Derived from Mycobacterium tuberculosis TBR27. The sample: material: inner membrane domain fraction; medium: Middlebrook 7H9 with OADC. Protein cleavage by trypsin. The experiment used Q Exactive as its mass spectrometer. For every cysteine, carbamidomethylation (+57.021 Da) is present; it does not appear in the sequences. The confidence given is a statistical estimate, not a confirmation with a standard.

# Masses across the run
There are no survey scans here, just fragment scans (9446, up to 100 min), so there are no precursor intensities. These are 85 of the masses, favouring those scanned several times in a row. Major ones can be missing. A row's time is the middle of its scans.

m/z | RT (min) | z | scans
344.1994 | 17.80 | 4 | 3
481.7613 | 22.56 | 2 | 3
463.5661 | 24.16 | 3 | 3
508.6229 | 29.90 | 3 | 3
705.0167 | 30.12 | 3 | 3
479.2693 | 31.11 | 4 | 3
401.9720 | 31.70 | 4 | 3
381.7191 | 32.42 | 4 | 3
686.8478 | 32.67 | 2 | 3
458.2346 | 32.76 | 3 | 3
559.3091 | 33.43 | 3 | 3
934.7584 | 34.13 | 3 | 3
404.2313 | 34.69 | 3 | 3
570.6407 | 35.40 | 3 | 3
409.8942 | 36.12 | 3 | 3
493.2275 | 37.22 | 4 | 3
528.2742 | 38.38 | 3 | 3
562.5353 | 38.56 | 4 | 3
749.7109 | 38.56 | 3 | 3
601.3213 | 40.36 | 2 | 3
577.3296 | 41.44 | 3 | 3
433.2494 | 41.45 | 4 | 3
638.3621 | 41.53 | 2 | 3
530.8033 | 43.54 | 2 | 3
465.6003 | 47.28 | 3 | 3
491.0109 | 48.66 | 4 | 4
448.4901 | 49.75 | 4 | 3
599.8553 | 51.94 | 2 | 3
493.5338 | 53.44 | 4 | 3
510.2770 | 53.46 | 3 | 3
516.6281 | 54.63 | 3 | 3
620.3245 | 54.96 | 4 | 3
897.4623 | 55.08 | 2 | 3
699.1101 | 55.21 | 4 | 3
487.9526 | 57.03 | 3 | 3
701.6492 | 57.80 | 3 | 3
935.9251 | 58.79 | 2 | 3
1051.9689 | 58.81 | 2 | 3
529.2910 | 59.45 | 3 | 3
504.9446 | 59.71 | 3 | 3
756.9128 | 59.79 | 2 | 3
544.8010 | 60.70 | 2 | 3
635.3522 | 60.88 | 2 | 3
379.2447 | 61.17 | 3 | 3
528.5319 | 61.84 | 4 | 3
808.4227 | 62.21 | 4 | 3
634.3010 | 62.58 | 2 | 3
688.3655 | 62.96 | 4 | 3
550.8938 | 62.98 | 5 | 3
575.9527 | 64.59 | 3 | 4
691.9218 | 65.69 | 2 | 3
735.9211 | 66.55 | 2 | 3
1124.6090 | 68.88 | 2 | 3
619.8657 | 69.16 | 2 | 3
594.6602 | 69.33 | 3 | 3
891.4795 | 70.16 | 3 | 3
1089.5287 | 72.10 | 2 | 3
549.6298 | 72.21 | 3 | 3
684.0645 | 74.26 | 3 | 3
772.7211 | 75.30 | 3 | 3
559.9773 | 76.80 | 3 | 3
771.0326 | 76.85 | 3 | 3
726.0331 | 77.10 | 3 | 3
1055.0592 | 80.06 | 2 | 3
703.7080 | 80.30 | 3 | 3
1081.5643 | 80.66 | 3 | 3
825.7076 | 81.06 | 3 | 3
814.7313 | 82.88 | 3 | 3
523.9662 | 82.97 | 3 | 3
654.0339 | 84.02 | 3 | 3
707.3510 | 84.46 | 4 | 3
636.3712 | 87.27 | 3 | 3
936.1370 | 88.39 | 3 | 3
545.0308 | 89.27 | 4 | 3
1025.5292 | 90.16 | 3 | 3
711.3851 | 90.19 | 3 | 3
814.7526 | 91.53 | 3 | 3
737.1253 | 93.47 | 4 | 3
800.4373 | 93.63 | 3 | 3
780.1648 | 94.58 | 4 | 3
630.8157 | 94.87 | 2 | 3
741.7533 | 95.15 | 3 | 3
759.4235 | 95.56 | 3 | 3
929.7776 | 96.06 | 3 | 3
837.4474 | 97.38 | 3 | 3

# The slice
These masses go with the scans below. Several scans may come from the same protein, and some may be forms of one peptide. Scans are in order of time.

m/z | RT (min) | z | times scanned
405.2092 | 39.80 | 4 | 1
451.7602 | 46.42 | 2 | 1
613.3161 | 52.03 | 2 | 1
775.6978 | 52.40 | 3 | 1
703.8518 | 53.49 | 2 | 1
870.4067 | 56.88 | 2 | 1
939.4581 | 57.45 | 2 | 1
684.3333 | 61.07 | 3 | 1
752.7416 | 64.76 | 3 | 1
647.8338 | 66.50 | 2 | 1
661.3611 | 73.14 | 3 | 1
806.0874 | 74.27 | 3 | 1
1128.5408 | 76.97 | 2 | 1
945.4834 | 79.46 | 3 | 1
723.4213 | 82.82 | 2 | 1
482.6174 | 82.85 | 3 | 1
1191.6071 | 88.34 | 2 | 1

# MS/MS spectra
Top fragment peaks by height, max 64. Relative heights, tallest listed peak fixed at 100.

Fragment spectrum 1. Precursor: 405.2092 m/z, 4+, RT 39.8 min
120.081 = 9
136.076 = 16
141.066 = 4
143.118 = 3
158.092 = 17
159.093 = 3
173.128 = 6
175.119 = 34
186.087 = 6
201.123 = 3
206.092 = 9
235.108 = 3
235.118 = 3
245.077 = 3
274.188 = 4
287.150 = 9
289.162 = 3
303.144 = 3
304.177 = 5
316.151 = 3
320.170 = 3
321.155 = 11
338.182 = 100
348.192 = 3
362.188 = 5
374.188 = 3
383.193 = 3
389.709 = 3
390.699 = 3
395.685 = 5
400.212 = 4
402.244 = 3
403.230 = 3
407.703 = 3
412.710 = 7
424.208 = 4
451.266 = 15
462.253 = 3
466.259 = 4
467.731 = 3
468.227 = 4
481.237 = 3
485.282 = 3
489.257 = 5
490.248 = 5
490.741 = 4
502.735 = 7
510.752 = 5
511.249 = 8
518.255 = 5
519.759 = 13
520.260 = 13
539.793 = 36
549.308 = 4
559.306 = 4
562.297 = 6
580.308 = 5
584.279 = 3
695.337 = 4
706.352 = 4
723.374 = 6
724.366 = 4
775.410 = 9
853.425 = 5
Ranked matches: {"NAFRPHTVDELYR": "99%"}
Source protein: 1,4-dihydroxy-2-naphthoyl-CoA synthase (menB, P9WNP5)
Annotation: F immonium = 120.081, Y immonium = 136.076, a2 = 158.092, a2 M+1 = 159.093, internal TV-CO = 173.128, y1 = 175.119, b2 = 186.087, internal TV = 201.123, internal PH = 235.118, internal DE = 245.077, internal FR = 304.177, internal TVD = 316.151, y2-H2O = 320.170, y2-NH3 = 321.155, y2 = 338.182, b6++ = 362.188, b7++ = 412.710, y3 = 451.266, b4 = 489.257, b9-H2O++ = 510.752, b9-NH3++ = 511.249, b9++ = 519.759, b9++ M+1 = 520.260, y4-H2O = 562.297, y4 = 580.308, b10++ = 584.279, y5 = 695.337, b6 = 723.374, b6 M+1 = 724.366

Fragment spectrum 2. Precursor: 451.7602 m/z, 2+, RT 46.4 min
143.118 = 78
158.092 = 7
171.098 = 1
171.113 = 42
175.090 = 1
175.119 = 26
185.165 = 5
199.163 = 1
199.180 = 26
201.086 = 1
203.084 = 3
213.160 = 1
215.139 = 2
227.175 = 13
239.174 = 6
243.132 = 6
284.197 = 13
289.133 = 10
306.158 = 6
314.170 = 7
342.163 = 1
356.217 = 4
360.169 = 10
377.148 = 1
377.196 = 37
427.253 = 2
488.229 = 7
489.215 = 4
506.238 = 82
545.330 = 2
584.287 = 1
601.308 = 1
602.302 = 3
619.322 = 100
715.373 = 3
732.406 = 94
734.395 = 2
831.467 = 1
Ranked matches: {"AVILEAMR": "99%"}
Source protein: DNA ADP-ribosyl glycohydrolase (darG, O53605)
Annotation: a2 = 143.118, y1-NH3 = 158.092, b2 = 171.113, internal AM-CO = 175.090, y1 = 175.119, internal VI-CO = 185.165, internal IL-CO = 199.180, internal EA = 201.086, internal AM = 203.084, internal VI = 213.160, internal LE-CO = 215.139, internal IL = 227.175, internal LE = 243.132, b3 = 284.197, y2-NH3 = 289.133, y2 = 306.158, internal LEA = 314.170, internal ILE = 356.217, y3-NH3 = 360.169, y3 = 377.196, internal ILEA = 427.253, y4-H2O = 488.229, y4-NH3 = 489.215, y4 = 506.238, y5-H2O = 601.308, y5-NH3 = 602.302, y5 = 619.322, y6-NH3 = 715.373, y6 = 732.406, y7 = 831.467

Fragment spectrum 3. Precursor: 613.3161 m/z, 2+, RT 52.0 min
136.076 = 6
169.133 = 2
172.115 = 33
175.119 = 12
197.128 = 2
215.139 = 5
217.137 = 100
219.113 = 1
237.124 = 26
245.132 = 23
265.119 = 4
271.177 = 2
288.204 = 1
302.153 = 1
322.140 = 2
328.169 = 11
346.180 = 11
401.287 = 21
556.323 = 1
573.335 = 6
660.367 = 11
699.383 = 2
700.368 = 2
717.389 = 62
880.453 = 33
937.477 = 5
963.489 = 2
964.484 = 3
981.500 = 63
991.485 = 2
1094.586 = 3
Ranked matches: {"MITYGSGDLLR": "99%"}
Source protein: DNA ADP-ribosyl glycohydrolase (darG, O53605)
Annotation: Y immonium = 136.076, y1 = 175.119, internal IT-H2O = 197.128, internal IT = 215.139, a2 = 217.137, internal TY-CO = 237.124, b2 = 245.132, internal TY = 265.119, y2-NH3 = 271.177, y2 = 288.204, internal TYG = 322.140, b3-H2O = 328.169, b3 = 346.180, y3 = 401.287, y5 = 573.335, y6 = 660.367, y7-H2O = 699.383, y7-NH3 = 700.368, y7 = 717.389, y8 = 880.453, y9-H2O = 963.489, y9-H2O M+1 = 964.484, y9 = 981.500, y10 = 1094.586

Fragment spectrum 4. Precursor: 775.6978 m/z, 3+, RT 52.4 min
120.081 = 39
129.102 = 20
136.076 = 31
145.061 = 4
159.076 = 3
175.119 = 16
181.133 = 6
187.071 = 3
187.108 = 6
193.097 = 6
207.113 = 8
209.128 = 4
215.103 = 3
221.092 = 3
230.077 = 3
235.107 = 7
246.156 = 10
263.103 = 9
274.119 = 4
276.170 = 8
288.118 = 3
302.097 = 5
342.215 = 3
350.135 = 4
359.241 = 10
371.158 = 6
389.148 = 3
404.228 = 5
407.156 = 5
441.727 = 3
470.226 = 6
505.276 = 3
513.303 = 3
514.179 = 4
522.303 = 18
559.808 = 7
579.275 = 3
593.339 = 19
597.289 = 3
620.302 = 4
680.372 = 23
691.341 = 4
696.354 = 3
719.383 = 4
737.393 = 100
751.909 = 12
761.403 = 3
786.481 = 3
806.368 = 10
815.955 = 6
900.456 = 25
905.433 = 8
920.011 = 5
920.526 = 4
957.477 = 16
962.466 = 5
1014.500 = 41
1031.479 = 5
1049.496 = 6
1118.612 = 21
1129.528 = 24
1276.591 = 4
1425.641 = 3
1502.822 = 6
Ranked matches: {"FKQTDADVGSFDGGYGSAYLAR": "99%"}
Source protein: 1,4-dihydroxy-2-naphthoyl-CoA synthase (menB, P9WNP5)
Annotation: F immonium = 120.081, Y immonium = 136.076, internal GS = 145.061, internal SA = 159.076, y1 = 175.119, internal DA = 187.071, internal DV-CO = 187.108, internal GY-CO = 193.097, internal SF-CO = 207.113, internal DV = 215.103, internal GY = 221.092, internal DGG = 230.077, internal SF = 235.107, y2 = 246.156, internal FD = 263.103, b2 = 276.170, internal TDA = 288.118, internal DAD = 302.097, y3-NH3 = 342.215, internal SFD = 350.135, y3 = 359.241, b3 = 404.228, internal GSFD = 407.156, y8-H2O++ = 441.727, b4 = 505.276, y4 = 522.303, y5 = 593.339, b5 = 620.302, y6 = 680.372, b6 = 691.341, y7-H2O = 719.383, y7 = 737.393, b7 = 806.368, y8 = 900.456, b8 = 905.433, y9 = 957.477, y10 = 1014.500, b10-H2O = 1031.479, b10 = 1049.496, y11 = 1129.528, y12 = 1276.591

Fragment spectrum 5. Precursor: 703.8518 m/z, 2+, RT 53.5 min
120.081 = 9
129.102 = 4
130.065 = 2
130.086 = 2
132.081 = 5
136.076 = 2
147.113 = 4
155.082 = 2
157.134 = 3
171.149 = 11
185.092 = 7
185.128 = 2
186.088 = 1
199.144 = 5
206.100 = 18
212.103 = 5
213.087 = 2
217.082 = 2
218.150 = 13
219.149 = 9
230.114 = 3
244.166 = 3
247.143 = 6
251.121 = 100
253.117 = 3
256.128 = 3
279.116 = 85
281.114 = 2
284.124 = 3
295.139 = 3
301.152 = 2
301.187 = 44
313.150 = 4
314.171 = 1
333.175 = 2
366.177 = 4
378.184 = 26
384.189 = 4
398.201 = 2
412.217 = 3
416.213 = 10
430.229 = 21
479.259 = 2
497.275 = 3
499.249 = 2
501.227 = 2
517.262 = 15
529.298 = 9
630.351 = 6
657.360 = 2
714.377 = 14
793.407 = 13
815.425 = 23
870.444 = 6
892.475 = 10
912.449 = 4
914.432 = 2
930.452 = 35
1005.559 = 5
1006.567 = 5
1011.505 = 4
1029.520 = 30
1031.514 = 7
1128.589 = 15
Ranked matches: {"MFVVDTGQLDGPK": "99%"}
Source protein: DNA ADP-ribosyl glycohydrolase (darG, O53605)
Annotation: F immonium = 120.081, y1-H2O = 129.102, y1-NH3 = 130.086, y1 = 147.113, internal GP = 155.082, internal VV-CO = 171.149, internal GQ = 186.088, internal VV = 199.144, internal DT = 217.082, internal FV-CO = 219.149, y2 = 244.166, internal FV = 247.143, a2 = 251.121, b2 = 279.116, y3 = 301.187, internal VVD = 314.171, b3 = 378.184, y4-H2O = 398.201, y4 = 416.213, y5 = 529.298, y6 = 657.360, y7 = 714.377, y8 = 815.425, y9-H2O = 912.449, y9 = 930.452, y10-H2O = 1011.505, y10 = 1029.520, y11 = 1128.589

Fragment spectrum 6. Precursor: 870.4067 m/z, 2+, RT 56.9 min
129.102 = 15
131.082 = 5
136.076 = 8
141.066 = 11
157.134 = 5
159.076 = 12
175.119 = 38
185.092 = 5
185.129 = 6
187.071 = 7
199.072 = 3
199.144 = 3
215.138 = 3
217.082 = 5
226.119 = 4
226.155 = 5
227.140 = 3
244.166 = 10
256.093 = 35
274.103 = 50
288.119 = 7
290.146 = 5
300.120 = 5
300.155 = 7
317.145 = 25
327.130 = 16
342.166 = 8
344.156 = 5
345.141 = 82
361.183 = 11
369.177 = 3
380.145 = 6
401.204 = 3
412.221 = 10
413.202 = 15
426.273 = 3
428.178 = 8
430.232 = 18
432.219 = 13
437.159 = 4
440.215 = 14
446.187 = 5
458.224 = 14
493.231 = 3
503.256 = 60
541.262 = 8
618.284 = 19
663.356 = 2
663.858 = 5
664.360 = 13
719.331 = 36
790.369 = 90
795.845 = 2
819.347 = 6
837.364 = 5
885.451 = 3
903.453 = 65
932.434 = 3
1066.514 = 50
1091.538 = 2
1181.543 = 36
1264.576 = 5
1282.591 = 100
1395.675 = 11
Ranked matches: {"GTDAITDYLATDAAADR": "99%"}
Source protein: DNA ADP-ribosyl glycohydrolase (darG, O53605)
Annotation: a2 = 131.082, Y immonium = 136.076, b2-H2O = 141.066, internal AI-CO = 157.134, b2 = 159.076, y1 = 175.119, internal AI = 185.129, internal DA = 187.071, internal TD-H2O = 199.072, internal IT = 215.138, internal TD = 217.082, b3-H2O = 256.093, b3 = 274.103, internal TDA = 288.119, y2 = 290.146, internal DAI = 300.155, a4 = 317.145, b4-H2O = 327.130, y3-NH3 = 344.156, b4 = 345.141, y3 = 361.183, internal TDY = 380.145, internal TDAI = 401.204, a5 = 430.232, y4 = 432.219, b5-H2O = 440.215, b5 = 458.224, internal ITDY = 493.231, y5 = 503.256, b6-H2O = 541.262, y6 = 618.284, y7 = 719.331, y8 = 790.369, b8-H2O = 819.347, b8 = 837.364, y9 = 903.453, b9-H2O = 932.434, y10 = 1066.514, y11 = 1181.543, y12-H2O = 1264.576, y12 = 1282.591, y13 = 1395.675

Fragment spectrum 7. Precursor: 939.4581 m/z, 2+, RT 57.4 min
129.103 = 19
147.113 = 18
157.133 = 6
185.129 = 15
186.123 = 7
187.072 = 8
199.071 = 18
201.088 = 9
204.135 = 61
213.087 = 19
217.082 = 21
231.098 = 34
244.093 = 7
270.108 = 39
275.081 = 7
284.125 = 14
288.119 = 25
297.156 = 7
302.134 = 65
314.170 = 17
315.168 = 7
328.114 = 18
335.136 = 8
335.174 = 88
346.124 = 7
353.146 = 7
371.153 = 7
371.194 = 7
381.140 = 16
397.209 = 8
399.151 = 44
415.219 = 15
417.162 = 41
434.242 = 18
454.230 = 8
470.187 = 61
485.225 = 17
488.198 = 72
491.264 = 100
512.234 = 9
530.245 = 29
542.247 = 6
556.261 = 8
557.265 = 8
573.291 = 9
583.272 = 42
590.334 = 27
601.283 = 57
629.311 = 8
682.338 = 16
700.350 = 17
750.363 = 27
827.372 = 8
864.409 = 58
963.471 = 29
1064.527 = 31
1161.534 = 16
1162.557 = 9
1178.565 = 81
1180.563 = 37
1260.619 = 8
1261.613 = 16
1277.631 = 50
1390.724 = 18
Ranked matches: {"ADTEALVNTVNCVGVMGK": "99%"}
Source protein: DNA ADP-ribosyl glycohydrolase (darG, O53605)
Annotation: y1-H2O = 129.103, y1 = 147.113, internal AL-CO = 157.133, internal AL = 185.129, y2-H2O = 186.123, b2 = 187.072, internal DT-H2O = 199.071, internal EA = 201.088, y2 = 204.135, internal TE-H2O = 213.087, internal DT = 217.082, internal TE = 231.098, b3-H2O = 270.108, internal NC = 275.081, internal TEA-H2O = 284.125, b3 = 288.119, internal VNT-H2O = 297.156, internal TEA = 302.134, internal EAL = 314.170, internal VNT = 315.168, internal DTE-H2O = 328.114, y3 = 335.174, internal DTE = 346.124, b4-H2O = 399.151, internal TEAL = 415.219, b4 = 417.162, y4 = 434.242, b5-H2O = 470.187, b5 = 488.198, y5 = 491.264, a6 = 573.291, b6-H2O = 583.272, y6 = 590.334, b6 = 601.283, b7-H2O = 682.338, b7 = 700.350, y7 = 750.363, y8 = 864.409, y9 = 963.471, y10 = 1064.527, y11-NH3 = 1161.534, y11-NH3 M+1 = 1162.557, y11 = 1178.565, y12-NH3 = 1260.619, y12 = 1277.631, y13 = 1390.724

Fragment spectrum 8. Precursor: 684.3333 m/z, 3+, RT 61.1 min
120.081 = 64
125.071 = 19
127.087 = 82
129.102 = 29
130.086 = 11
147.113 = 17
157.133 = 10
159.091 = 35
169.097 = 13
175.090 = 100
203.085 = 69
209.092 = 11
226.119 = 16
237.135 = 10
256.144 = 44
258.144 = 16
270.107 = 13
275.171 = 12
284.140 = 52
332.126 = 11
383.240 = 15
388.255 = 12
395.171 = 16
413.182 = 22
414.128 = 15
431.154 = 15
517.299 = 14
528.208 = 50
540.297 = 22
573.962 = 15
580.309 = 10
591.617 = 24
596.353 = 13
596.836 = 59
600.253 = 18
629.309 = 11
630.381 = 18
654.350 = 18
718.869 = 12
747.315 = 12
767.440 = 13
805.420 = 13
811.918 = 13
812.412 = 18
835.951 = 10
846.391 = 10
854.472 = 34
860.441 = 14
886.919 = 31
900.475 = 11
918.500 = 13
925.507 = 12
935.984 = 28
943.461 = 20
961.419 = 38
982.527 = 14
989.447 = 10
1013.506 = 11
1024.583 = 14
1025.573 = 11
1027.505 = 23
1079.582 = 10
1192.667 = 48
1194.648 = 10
Ranked matches: {"AMEPWEDPAGISHLEIQK": "99%"}
Source protein: DNA ADP-ribosyl glycohydrolase (darG, O53605)
Annotation: y1-H2O = 129.102, y1-NH3 = 130.086, y1 = 147.113, W immonium = 159.091, a2 = 175.090, b2 = 203.085, internal PAG = 226.119, y2-NH3 = 258.144, y2 = 275.171, b3 = 332.126, y3 = 388.255, internal EPW-H2O = 395.171, internal EPW = 413.182, internal WED = 431.154, y4 = 517.299, internal PWED = 528.208, y15+++ = 573.962, y11++ = 596.836, y5 = 630.381, y12++ = 654.350, y13++ = 718.869, y6 = 767.440, y14++ = 811.918, y14++ M+1 = 812.412, y7 = 854.472, y15++ = 860.441, y9 = 1024.583, y9 M+1 = 1025.573, y11 = 1192.667

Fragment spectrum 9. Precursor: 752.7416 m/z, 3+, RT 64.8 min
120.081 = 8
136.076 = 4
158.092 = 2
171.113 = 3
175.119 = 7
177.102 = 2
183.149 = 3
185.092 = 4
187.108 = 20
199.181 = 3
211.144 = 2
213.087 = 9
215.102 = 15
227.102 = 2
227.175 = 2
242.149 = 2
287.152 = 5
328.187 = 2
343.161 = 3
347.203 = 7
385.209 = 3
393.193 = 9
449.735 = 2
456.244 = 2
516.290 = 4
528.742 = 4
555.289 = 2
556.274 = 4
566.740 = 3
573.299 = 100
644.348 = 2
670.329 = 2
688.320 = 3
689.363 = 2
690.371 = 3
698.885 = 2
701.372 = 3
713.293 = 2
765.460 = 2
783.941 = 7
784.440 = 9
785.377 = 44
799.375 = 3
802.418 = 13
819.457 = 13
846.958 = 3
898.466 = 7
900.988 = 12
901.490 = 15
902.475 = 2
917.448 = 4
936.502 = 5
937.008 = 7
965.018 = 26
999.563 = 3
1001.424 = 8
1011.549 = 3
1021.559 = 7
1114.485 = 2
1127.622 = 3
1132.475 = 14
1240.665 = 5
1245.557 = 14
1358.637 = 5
Ranked matches: {"DVIGAYAGLRPLIDTGGAGVQGR": "99%"}
Source protein: Glycerol-3-phosphate dehydrogenase 1 (glpD1, P9WN81)
Annotation: Y immonium = 136.076, y1-NH3 = 158.092, internal IG = 171.113, y1 = 175.119, internal PL-CO = 183.149, a2 = 187.108, internal LI-CO = 199.181, internal PL = 211.144, b2 = 215.102, internal LI = 227.175, internal IGA = 242.149, b3 = 328.187, b4 = 385.209, b5 = 456.244, y5 = 516.290, y7 = 644.348, y14++ = 698.885, y8 = 701.372, y16++ = 783.941, y16++ M+1 = 784.440, y9 = 802.418, y17++ = 819.457, y18++ = 900.988, y18++ M+1 = 901.490, y10 = 917.448, y19++ = 936.502, y19++ M+1 = 937.008, y20++ = 965.018, y21++ = 1021.559, y13 = 1240.665
Looks chimeric with: GFQSIHESDMLLLPDPETAR (3+), giving y3 = 347.203, y5 = 573.299, b6 = 670.329, y6 = 688.320, y7 = 785.377, b7 = 799.375, y8 = 898.466, b9 = 1001.424, y9 = 1011.549, b10 = 1132.475, b11 = 1245.557, b12 = 1358.637

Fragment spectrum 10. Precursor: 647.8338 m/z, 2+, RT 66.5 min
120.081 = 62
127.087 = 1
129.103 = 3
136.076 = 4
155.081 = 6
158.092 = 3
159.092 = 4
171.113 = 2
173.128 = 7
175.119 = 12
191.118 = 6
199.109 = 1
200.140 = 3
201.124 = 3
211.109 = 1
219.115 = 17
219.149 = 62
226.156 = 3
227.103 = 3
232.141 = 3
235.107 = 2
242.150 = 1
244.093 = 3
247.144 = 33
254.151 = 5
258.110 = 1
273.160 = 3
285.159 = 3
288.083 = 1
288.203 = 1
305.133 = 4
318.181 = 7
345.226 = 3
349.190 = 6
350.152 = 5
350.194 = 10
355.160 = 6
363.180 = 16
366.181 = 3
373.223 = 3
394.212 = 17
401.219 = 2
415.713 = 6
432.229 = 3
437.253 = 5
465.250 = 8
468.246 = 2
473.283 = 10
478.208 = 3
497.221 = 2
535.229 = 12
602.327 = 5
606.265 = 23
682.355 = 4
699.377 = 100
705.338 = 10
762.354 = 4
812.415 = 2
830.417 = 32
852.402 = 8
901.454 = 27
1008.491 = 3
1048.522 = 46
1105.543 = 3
Ranked matches: {"FVFAMPEQLGR": "99%"}
Source protein: Glycerol-3-phosphate dehydrogenase 1 (glpD1, P9WN81)
Annotation: F immonium = 120.081, y1-NH3 = 158.092, internal LG = 171.113, y1 = 175.119, internal FA-CO = 191.118, internal PE-CO = 199.109, internal FA = 219.115, a2 = 219.149, internal PE = 227.103, y2 = 232.141, internal QL = 242.150, b2 = 247.144, internal EQ = 258.110, internal VFA = 318.181, y3 = 345.226, internal FAM = 350.152, y6++ = 350.194, internal PEQ = 355.160, b3 = 394.212, y7++ = 415.713, a4 = 437.253, b4 = 465.250, internal PEQL = 468.246, y4 = 473.283, y5 = 602.327, y6-NH3 = 682.355, y6 = 699.377, y7-H2O = 812.415, y7 = 830.417, y8 = 901.454, y9 = 1048.522

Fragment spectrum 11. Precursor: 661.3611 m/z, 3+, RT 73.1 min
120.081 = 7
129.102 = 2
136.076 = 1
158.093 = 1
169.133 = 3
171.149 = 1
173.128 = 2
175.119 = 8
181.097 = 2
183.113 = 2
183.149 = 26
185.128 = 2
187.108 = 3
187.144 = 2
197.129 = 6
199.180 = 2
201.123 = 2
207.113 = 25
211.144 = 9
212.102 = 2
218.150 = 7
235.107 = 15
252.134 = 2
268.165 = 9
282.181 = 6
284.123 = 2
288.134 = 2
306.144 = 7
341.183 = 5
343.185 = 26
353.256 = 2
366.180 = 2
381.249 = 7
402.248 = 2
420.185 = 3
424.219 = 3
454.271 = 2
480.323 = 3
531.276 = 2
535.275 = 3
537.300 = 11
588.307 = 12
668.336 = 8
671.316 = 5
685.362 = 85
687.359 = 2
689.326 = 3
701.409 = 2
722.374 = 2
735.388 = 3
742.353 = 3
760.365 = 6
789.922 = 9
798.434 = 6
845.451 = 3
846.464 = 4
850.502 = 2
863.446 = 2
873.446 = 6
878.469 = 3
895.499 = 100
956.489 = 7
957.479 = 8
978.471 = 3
Ranked matches: {"SFANPTAALTIPIPGELNR": "99%"}
Source protein: Glycerol-3-phosphate dehydrogenase 1 (glpD1, P9WN81)
Annotation: F immonium = 120.081, y1-NH3 = 158.093, y1 = 175.119, internal IP-CO = 183.149, internal AL = 185.128, a2 = 207.113, internal IP = 211.144, internal NP = 212.102, b2 = 235.107, internal IPG = 268.165, internal PGE = 284.123, b3-H2O = 288.134, b3 = 306.144, internal PTAA = 341.183, y6++ = 343.185, y3 = 402.248, b4 = 420.185, internal PTAAL = 454.271, y5 = 588.307, y6-NH3 = 668.336, b7-H2O = 671.316, y6 = 685.362, b7 = 689.326, b8-H2O = 742.353, b8 = 760.365, a9 = 845.451, b9 = 873.446, y8-NH3 = 878.469, y8 = 895.499, b10-H2O = 956.489, b10-H2O M+1 = 957.479

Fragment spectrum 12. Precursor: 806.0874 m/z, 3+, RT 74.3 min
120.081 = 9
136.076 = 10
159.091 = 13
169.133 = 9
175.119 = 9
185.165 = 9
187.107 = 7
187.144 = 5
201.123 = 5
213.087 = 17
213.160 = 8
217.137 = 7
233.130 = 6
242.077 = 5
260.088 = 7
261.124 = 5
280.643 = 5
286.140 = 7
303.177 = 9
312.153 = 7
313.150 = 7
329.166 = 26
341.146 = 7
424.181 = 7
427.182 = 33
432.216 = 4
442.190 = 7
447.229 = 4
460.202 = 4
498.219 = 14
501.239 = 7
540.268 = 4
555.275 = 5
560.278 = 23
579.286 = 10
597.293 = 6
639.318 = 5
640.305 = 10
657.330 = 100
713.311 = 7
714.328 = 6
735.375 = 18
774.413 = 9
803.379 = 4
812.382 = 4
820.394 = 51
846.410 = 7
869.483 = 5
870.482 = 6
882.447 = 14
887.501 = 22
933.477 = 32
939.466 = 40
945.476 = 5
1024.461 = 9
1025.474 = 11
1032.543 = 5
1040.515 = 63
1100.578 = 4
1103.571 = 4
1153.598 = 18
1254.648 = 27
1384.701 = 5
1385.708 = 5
Ranked matches: {"LVSAFQQLPDVDAVIYPPSGGSR": "90%"}
Source protein: DNA ADP-ribosyl glycohydrolase (darG, O53605)
Annotation: F immonium = 120.081, Y immonium = 136.076, y1 = 175.119, a2 = 185.165, internal VS = 187.107, internal PD = 213.087, b2 = 213.160, internal YP-CO = 233.130, internal YP = 261.124, y6++ = 280.643, internal VDA = 286.140, internal PDV = 312.153, y7++ = 329.166, internal PDVD = 427.182, internal PDVDA = 498.219, y6 = 560.278, internal PDVDAV = 597.293, y7-H2O = 639.318, y7-NH3 = 640.305, y7 = 657.330, b7 = 774.413, y8 = 820.394, b8-H2O = 869.483, b8 = 887.501, y9 = 933.477, y10 = 1032.543, b13 = 1384.701, b13 M+1 = 1385.708
Looks chimeric with: GDSVTITGFGVFEQR (2+), giving b3 = 260.088, y2 = 303.177, y3 = 432.216, b5 = 460.202, y4 = 579.286, y6 = 735.375, y7 = 882.447, y8 = 939.466, y9 = 1040.515, y10 = 1153.598, y11 = 1254.648

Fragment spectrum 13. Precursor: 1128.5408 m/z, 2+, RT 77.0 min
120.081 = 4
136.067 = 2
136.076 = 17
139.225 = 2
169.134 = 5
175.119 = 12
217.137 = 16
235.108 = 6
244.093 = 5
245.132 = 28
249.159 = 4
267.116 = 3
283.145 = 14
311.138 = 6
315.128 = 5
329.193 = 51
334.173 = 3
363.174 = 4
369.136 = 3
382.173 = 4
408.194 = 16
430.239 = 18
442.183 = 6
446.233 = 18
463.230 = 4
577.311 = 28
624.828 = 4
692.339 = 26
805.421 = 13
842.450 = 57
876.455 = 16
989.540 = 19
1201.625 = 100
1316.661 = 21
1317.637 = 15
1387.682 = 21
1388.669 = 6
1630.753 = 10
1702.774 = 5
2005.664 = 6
Ranked matches: {"LMYFANEADPDLALDFTPGR": "99%"}
Source protein: DNA ADP-ribosyl glycohydrolase (darG, O53605)
Annotation: F immonium = 120.081, Y immonium = 136.076, y1 = 175.119, a2 = 217.137, internal NE = 244.093, b2 = 245.132, internal YF-CO = 283.145, internal YF = 311.138, internal ANE = 315.128, y3 = 329.193, internal YFA = 382.173, b3 = 408.194, y4 = 430.239, internal MYF = 442.183, y5 = 577.311, y6 = 692.339, y7 = 805.421, y8 = 876.455, y9 = 989.540, y11 = 1201.625, y12 = 1316.661, y13 = 1387.682, y13 M+1 = 1388.669, y15 = 1630.753

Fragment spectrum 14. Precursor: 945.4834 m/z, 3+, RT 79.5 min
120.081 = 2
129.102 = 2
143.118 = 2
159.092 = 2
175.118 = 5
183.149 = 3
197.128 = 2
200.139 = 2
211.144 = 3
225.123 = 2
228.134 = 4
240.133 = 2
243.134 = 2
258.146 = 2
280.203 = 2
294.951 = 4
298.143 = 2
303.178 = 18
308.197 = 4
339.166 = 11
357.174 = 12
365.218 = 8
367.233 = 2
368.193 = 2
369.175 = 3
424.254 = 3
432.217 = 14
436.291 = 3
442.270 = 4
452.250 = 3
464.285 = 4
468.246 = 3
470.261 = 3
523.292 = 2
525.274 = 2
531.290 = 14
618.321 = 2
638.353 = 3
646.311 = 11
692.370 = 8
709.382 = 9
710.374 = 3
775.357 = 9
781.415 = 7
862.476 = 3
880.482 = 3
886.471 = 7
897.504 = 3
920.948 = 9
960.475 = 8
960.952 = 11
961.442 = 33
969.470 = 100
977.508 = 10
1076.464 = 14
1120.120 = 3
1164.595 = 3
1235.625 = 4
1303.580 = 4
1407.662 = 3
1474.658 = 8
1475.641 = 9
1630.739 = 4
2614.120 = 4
Ranked matches: {"ELNIASVAVPPLGVGNGGLDWEDVEQR": "99%"}
Source protein: DNA ADP-ribosyl glycohydrolase (darG, O53605)
Annotation: W immonium = 159.092, y1 = 175.118, internal PL-CO = 183.149, internal VP = 197.128, internal LN-CO = 200.139, internal PL = 211.144, b2-H2O = 225.123, internal LN = 228.134, internal ASV-H2O = 240.133, b2 = 243.134, internal ASV = 258.146, y2 = 303.178, internal PPL = 308.197, b3-H2O = 339.166, b3 = 357.174, internal AVPP = 365.218, internal VAVP = 367.233, internal PLGVG = 424.254, y3 = 432.217, a4 = 442.270, b4-H2O = 452.250, internal PPLGV = 464.285, b4 = 470.261, b5-H2O = 523.292, y4 = 531.290, y5 = 646.311, b7-H2O = 709.382, b7-NH3 = 710.374, y6 = 775.357, b8-NH3 = 781.415, b9-NH3 = 880.482, b9 = 897.504, y17++ = 920.948, y18-H2O++ = 960.475, y18-NH3++ = 960.952, y7 = 961.442, y18++ = 969.470, y8 = 1076.464, y11 = 1303.580, y13 = 1474.658, y13 M+1 = 1475.641, y15 = 1630.739

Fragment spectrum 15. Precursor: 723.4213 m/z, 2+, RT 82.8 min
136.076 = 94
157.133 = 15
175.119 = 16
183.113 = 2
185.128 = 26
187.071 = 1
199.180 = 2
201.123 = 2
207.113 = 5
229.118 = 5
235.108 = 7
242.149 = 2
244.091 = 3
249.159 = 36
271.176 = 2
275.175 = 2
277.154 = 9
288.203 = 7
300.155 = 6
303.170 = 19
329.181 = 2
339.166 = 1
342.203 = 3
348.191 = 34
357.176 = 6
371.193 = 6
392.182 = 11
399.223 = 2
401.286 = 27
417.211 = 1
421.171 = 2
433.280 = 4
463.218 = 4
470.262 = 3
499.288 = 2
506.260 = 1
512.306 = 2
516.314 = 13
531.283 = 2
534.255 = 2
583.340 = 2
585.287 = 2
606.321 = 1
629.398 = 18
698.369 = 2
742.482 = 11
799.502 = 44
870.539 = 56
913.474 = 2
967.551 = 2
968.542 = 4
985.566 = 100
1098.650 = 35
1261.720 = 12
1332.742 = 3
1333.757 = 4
Ranked matches: {"LAYIDAGLIDLIR": "99%"}
Source protein: DNA ADP-ribosyl glycohydrolase (darG, O53605)
Annotation: Y immonium = 136.076, a2 = 157.133, y1 = 175.119, b2 = 185.128, internal DA = 187.071, internal ID-CO = 201.123, internal AY-CO = 207.113, internal ID = 229.118, internal AY = 235.108, internal AGL = 242.149, internal DAG = 244.091, internal YI-CO = 249.159, y2-NH3 = 271.176, internal YI = 277.154, y2 = 288.203, internal IDA = 300.155, internal LID = 342.203, b3 = 348.191, internal IDAG = 357.176, internal YID = 392.182, internal GLID = 399.223, y3 = 401.286, internal AYID = 463.218, y4-NH3 = 499.288, y4 = 516.314, y5 = 629.398, y6 = 742.482, y7 = 799.502, y8 = 870.539, y9-H2O = 967.551, y9-NH3 = 968.542, y9 = 985.566, y10 = 1098.650, y11 = 1261.720, y12 = 1332.742, y12 M+1 = 1333.757

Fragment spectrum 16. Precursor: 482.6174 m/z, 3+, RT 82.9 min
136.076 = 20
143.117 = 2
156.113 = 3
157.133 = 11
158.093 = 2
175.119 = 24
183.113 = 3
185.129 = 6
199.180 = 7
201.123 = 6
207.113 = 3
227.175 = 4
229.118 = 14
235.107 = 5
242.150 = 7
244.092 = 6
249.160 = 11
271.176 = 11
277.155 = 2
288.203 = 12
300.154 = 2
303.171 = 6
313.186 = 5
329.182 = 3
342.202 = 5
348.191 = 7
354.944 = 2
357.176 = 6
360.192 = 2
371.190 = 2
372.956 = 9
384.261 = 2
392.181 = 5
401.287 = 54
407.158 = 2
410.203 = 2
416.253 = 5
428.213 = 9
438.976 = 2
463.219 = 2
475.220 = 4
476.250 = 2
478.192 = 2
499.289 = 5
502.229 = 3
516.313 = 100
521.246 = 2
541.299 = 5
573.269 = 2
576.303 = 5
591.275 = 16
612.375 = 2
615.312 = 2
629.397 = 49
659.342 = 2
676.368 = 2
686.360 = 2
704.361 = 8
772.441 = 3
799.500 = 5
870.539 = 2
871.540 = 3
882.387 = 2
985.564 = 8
The same neutral mass as scan 15, at another charge and at about the same time. Shared peaks include that scan's y1, y2, y3, y4, y5, y7, y8 and y9.
Ranked matches: {"LAYIDAGLIDLIR": "99%"}
Source protein: DNA ADP-ribosyl glycohydrolase (darG, O53605)
Annotation: Y immonium = 136.076, a2 = 157.133, y1-NH3 = 158.093, y1 = 175.119, b2 = 185.129, internal LI-CO = 199.180, internal ID-CO = 201.123, internal AY-CO = 207.113, internal LI = 227.175, internal ID = 229.118, internal AY = 235.107, internal AGL = 242.150, internal DAG = 244.092, internal YI-CO = 249.160, y2-NH3 = 271.176, internal YI = 277.155, y2 = 288.203, internal IDA = 300.154, internal LID = 342.202, b3 = 348.191, internal IDAG = 357.176, y3-NH3 = 384.261, internal YID = 392.181, y3 = 401.287, internal AYID = 463.219, y4-NH3 = 499.289, y4 = 516.313, b5 = 576.303, y5-NH3 = 612.375, y5 = 629.397, a7 = 676.368, b7 = 704.361, y7 = 799.500, y8 = 870.539, y9 = 985.564

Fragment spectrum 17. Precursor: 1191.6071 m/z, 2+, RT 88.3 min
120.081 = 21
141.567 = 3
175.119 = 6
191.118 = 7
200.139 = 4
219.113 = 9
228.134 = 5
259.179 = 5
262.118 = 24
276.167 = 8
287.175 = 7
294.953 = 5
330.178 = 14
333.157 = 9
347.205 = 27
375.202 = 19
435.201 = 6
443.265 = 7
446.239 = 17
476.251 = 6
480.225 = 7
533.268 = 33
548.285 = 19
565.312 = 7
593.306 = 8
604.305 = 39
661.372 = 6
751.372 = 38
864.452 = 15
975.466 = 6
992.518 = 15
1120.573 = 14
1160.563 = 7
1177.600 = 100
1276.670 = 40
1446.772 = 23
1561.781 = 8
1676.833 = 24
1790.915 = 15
Ranked matches: {"FAFNLLDDGLVGQQLFAGEATR": "99%"}
Source protein: 1,4-dihydroxy-2-naphthoyl-CoA synthase (menB, P9WNP5)
Annotation: F immonium = 120.081, y1 = 175.119, a2 = 191.118, internal NL-CO = 200.139, b2 = 219.113, internal NL = 228.134, internal FN = 262.118, y2 = 276.167, y3-NH3 = 330.178, internal AFN = 333.157, y3 = 347.205, internal FNL = 375.202, internal AFNL = 446.239, y4 = 476.251, b4 = 480.225, y5 = 533.268, a5 = 565.312, b5 = 593.306, y6 = 604.305, y7 = 751.372, y8 = 864.452, b9-H2O = 975.466, y9 = 992.518, y10 = 1120.573, y11-NH3 = 1160.563, y11 = 1177.600, y12 = 1276.670, y14 = 1446.772, y16 = 1676.833

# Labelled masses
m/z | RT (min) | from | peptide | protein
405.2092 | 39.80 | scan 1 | NAFRPHTVDELYR | menB
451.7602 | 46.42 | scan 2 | AVILEAMR | darG
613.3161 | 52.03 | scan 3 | MITYGSGDLLR | darG
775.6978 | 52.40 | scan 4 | FKQTDADVGSFDGGYGSAYLAR | menB
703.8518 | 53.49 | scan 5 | MFVVDTGQLDGPK | darG
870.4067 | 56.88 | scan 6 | GTDAITDYLATDAAADR | darG
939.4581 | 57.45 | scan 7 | ADTEALVNTVNCVGVMGK | darG
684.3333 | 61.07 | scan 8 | AMEPWEDPAGISHLEIQK | darG
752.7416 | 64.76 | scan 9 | DVIGAYAGLRPLIDTGGAGVQGR | glpD1
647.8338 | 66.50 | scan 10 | FVFAMPEQLGR | glpD1
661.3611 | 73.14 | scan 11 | SFANPTAALTIPIPGELNR | glpD1
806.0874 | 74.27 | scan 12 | LVSAFQQLPDVDAVIYPPSGGSR | darG
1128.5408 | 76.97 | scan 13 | LMYFANEADPDLALDFTPGR | darG
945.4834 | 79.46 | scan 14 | ELNIASVAVPPLGVGNGGLDWEDVEQR | darG
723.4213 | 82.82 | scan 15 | LAYIDAGLIDLIR | darG
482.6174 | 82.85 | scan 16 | LAYIDAGLIDLIR | darG
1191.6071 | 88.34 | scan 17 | FAFNLLDDGLVGQQLFAGEATR | menB

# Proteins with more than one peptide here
- Scans 1, 4 and 17: 3 peptides of 1,4-dihydroxy-2-naphthoyl-CoA synthase (menB, P9WNP5). These scans cover residues 59-71, 181-202 and 263-284 of its 314 residues.
- Scans 2, 3, 5, 6, 7, 8, 12, 13, 14, 15 and 16: 10 peptides of DNA ADP-ribosyl glycohydrolase (darG, O53605). These scans cover residues 1-29, 60-72, 89-101, 105-154, 169-176, 184-221 and 263-279 of its 352 residues.
- Scans 9, 10 and 11: 3 peptides of Glycerol-3-phosphate dehydrogenase 1 (glpD1, P9WN81). These scans cover residues 266-295 and 339-361 of its 516 residues.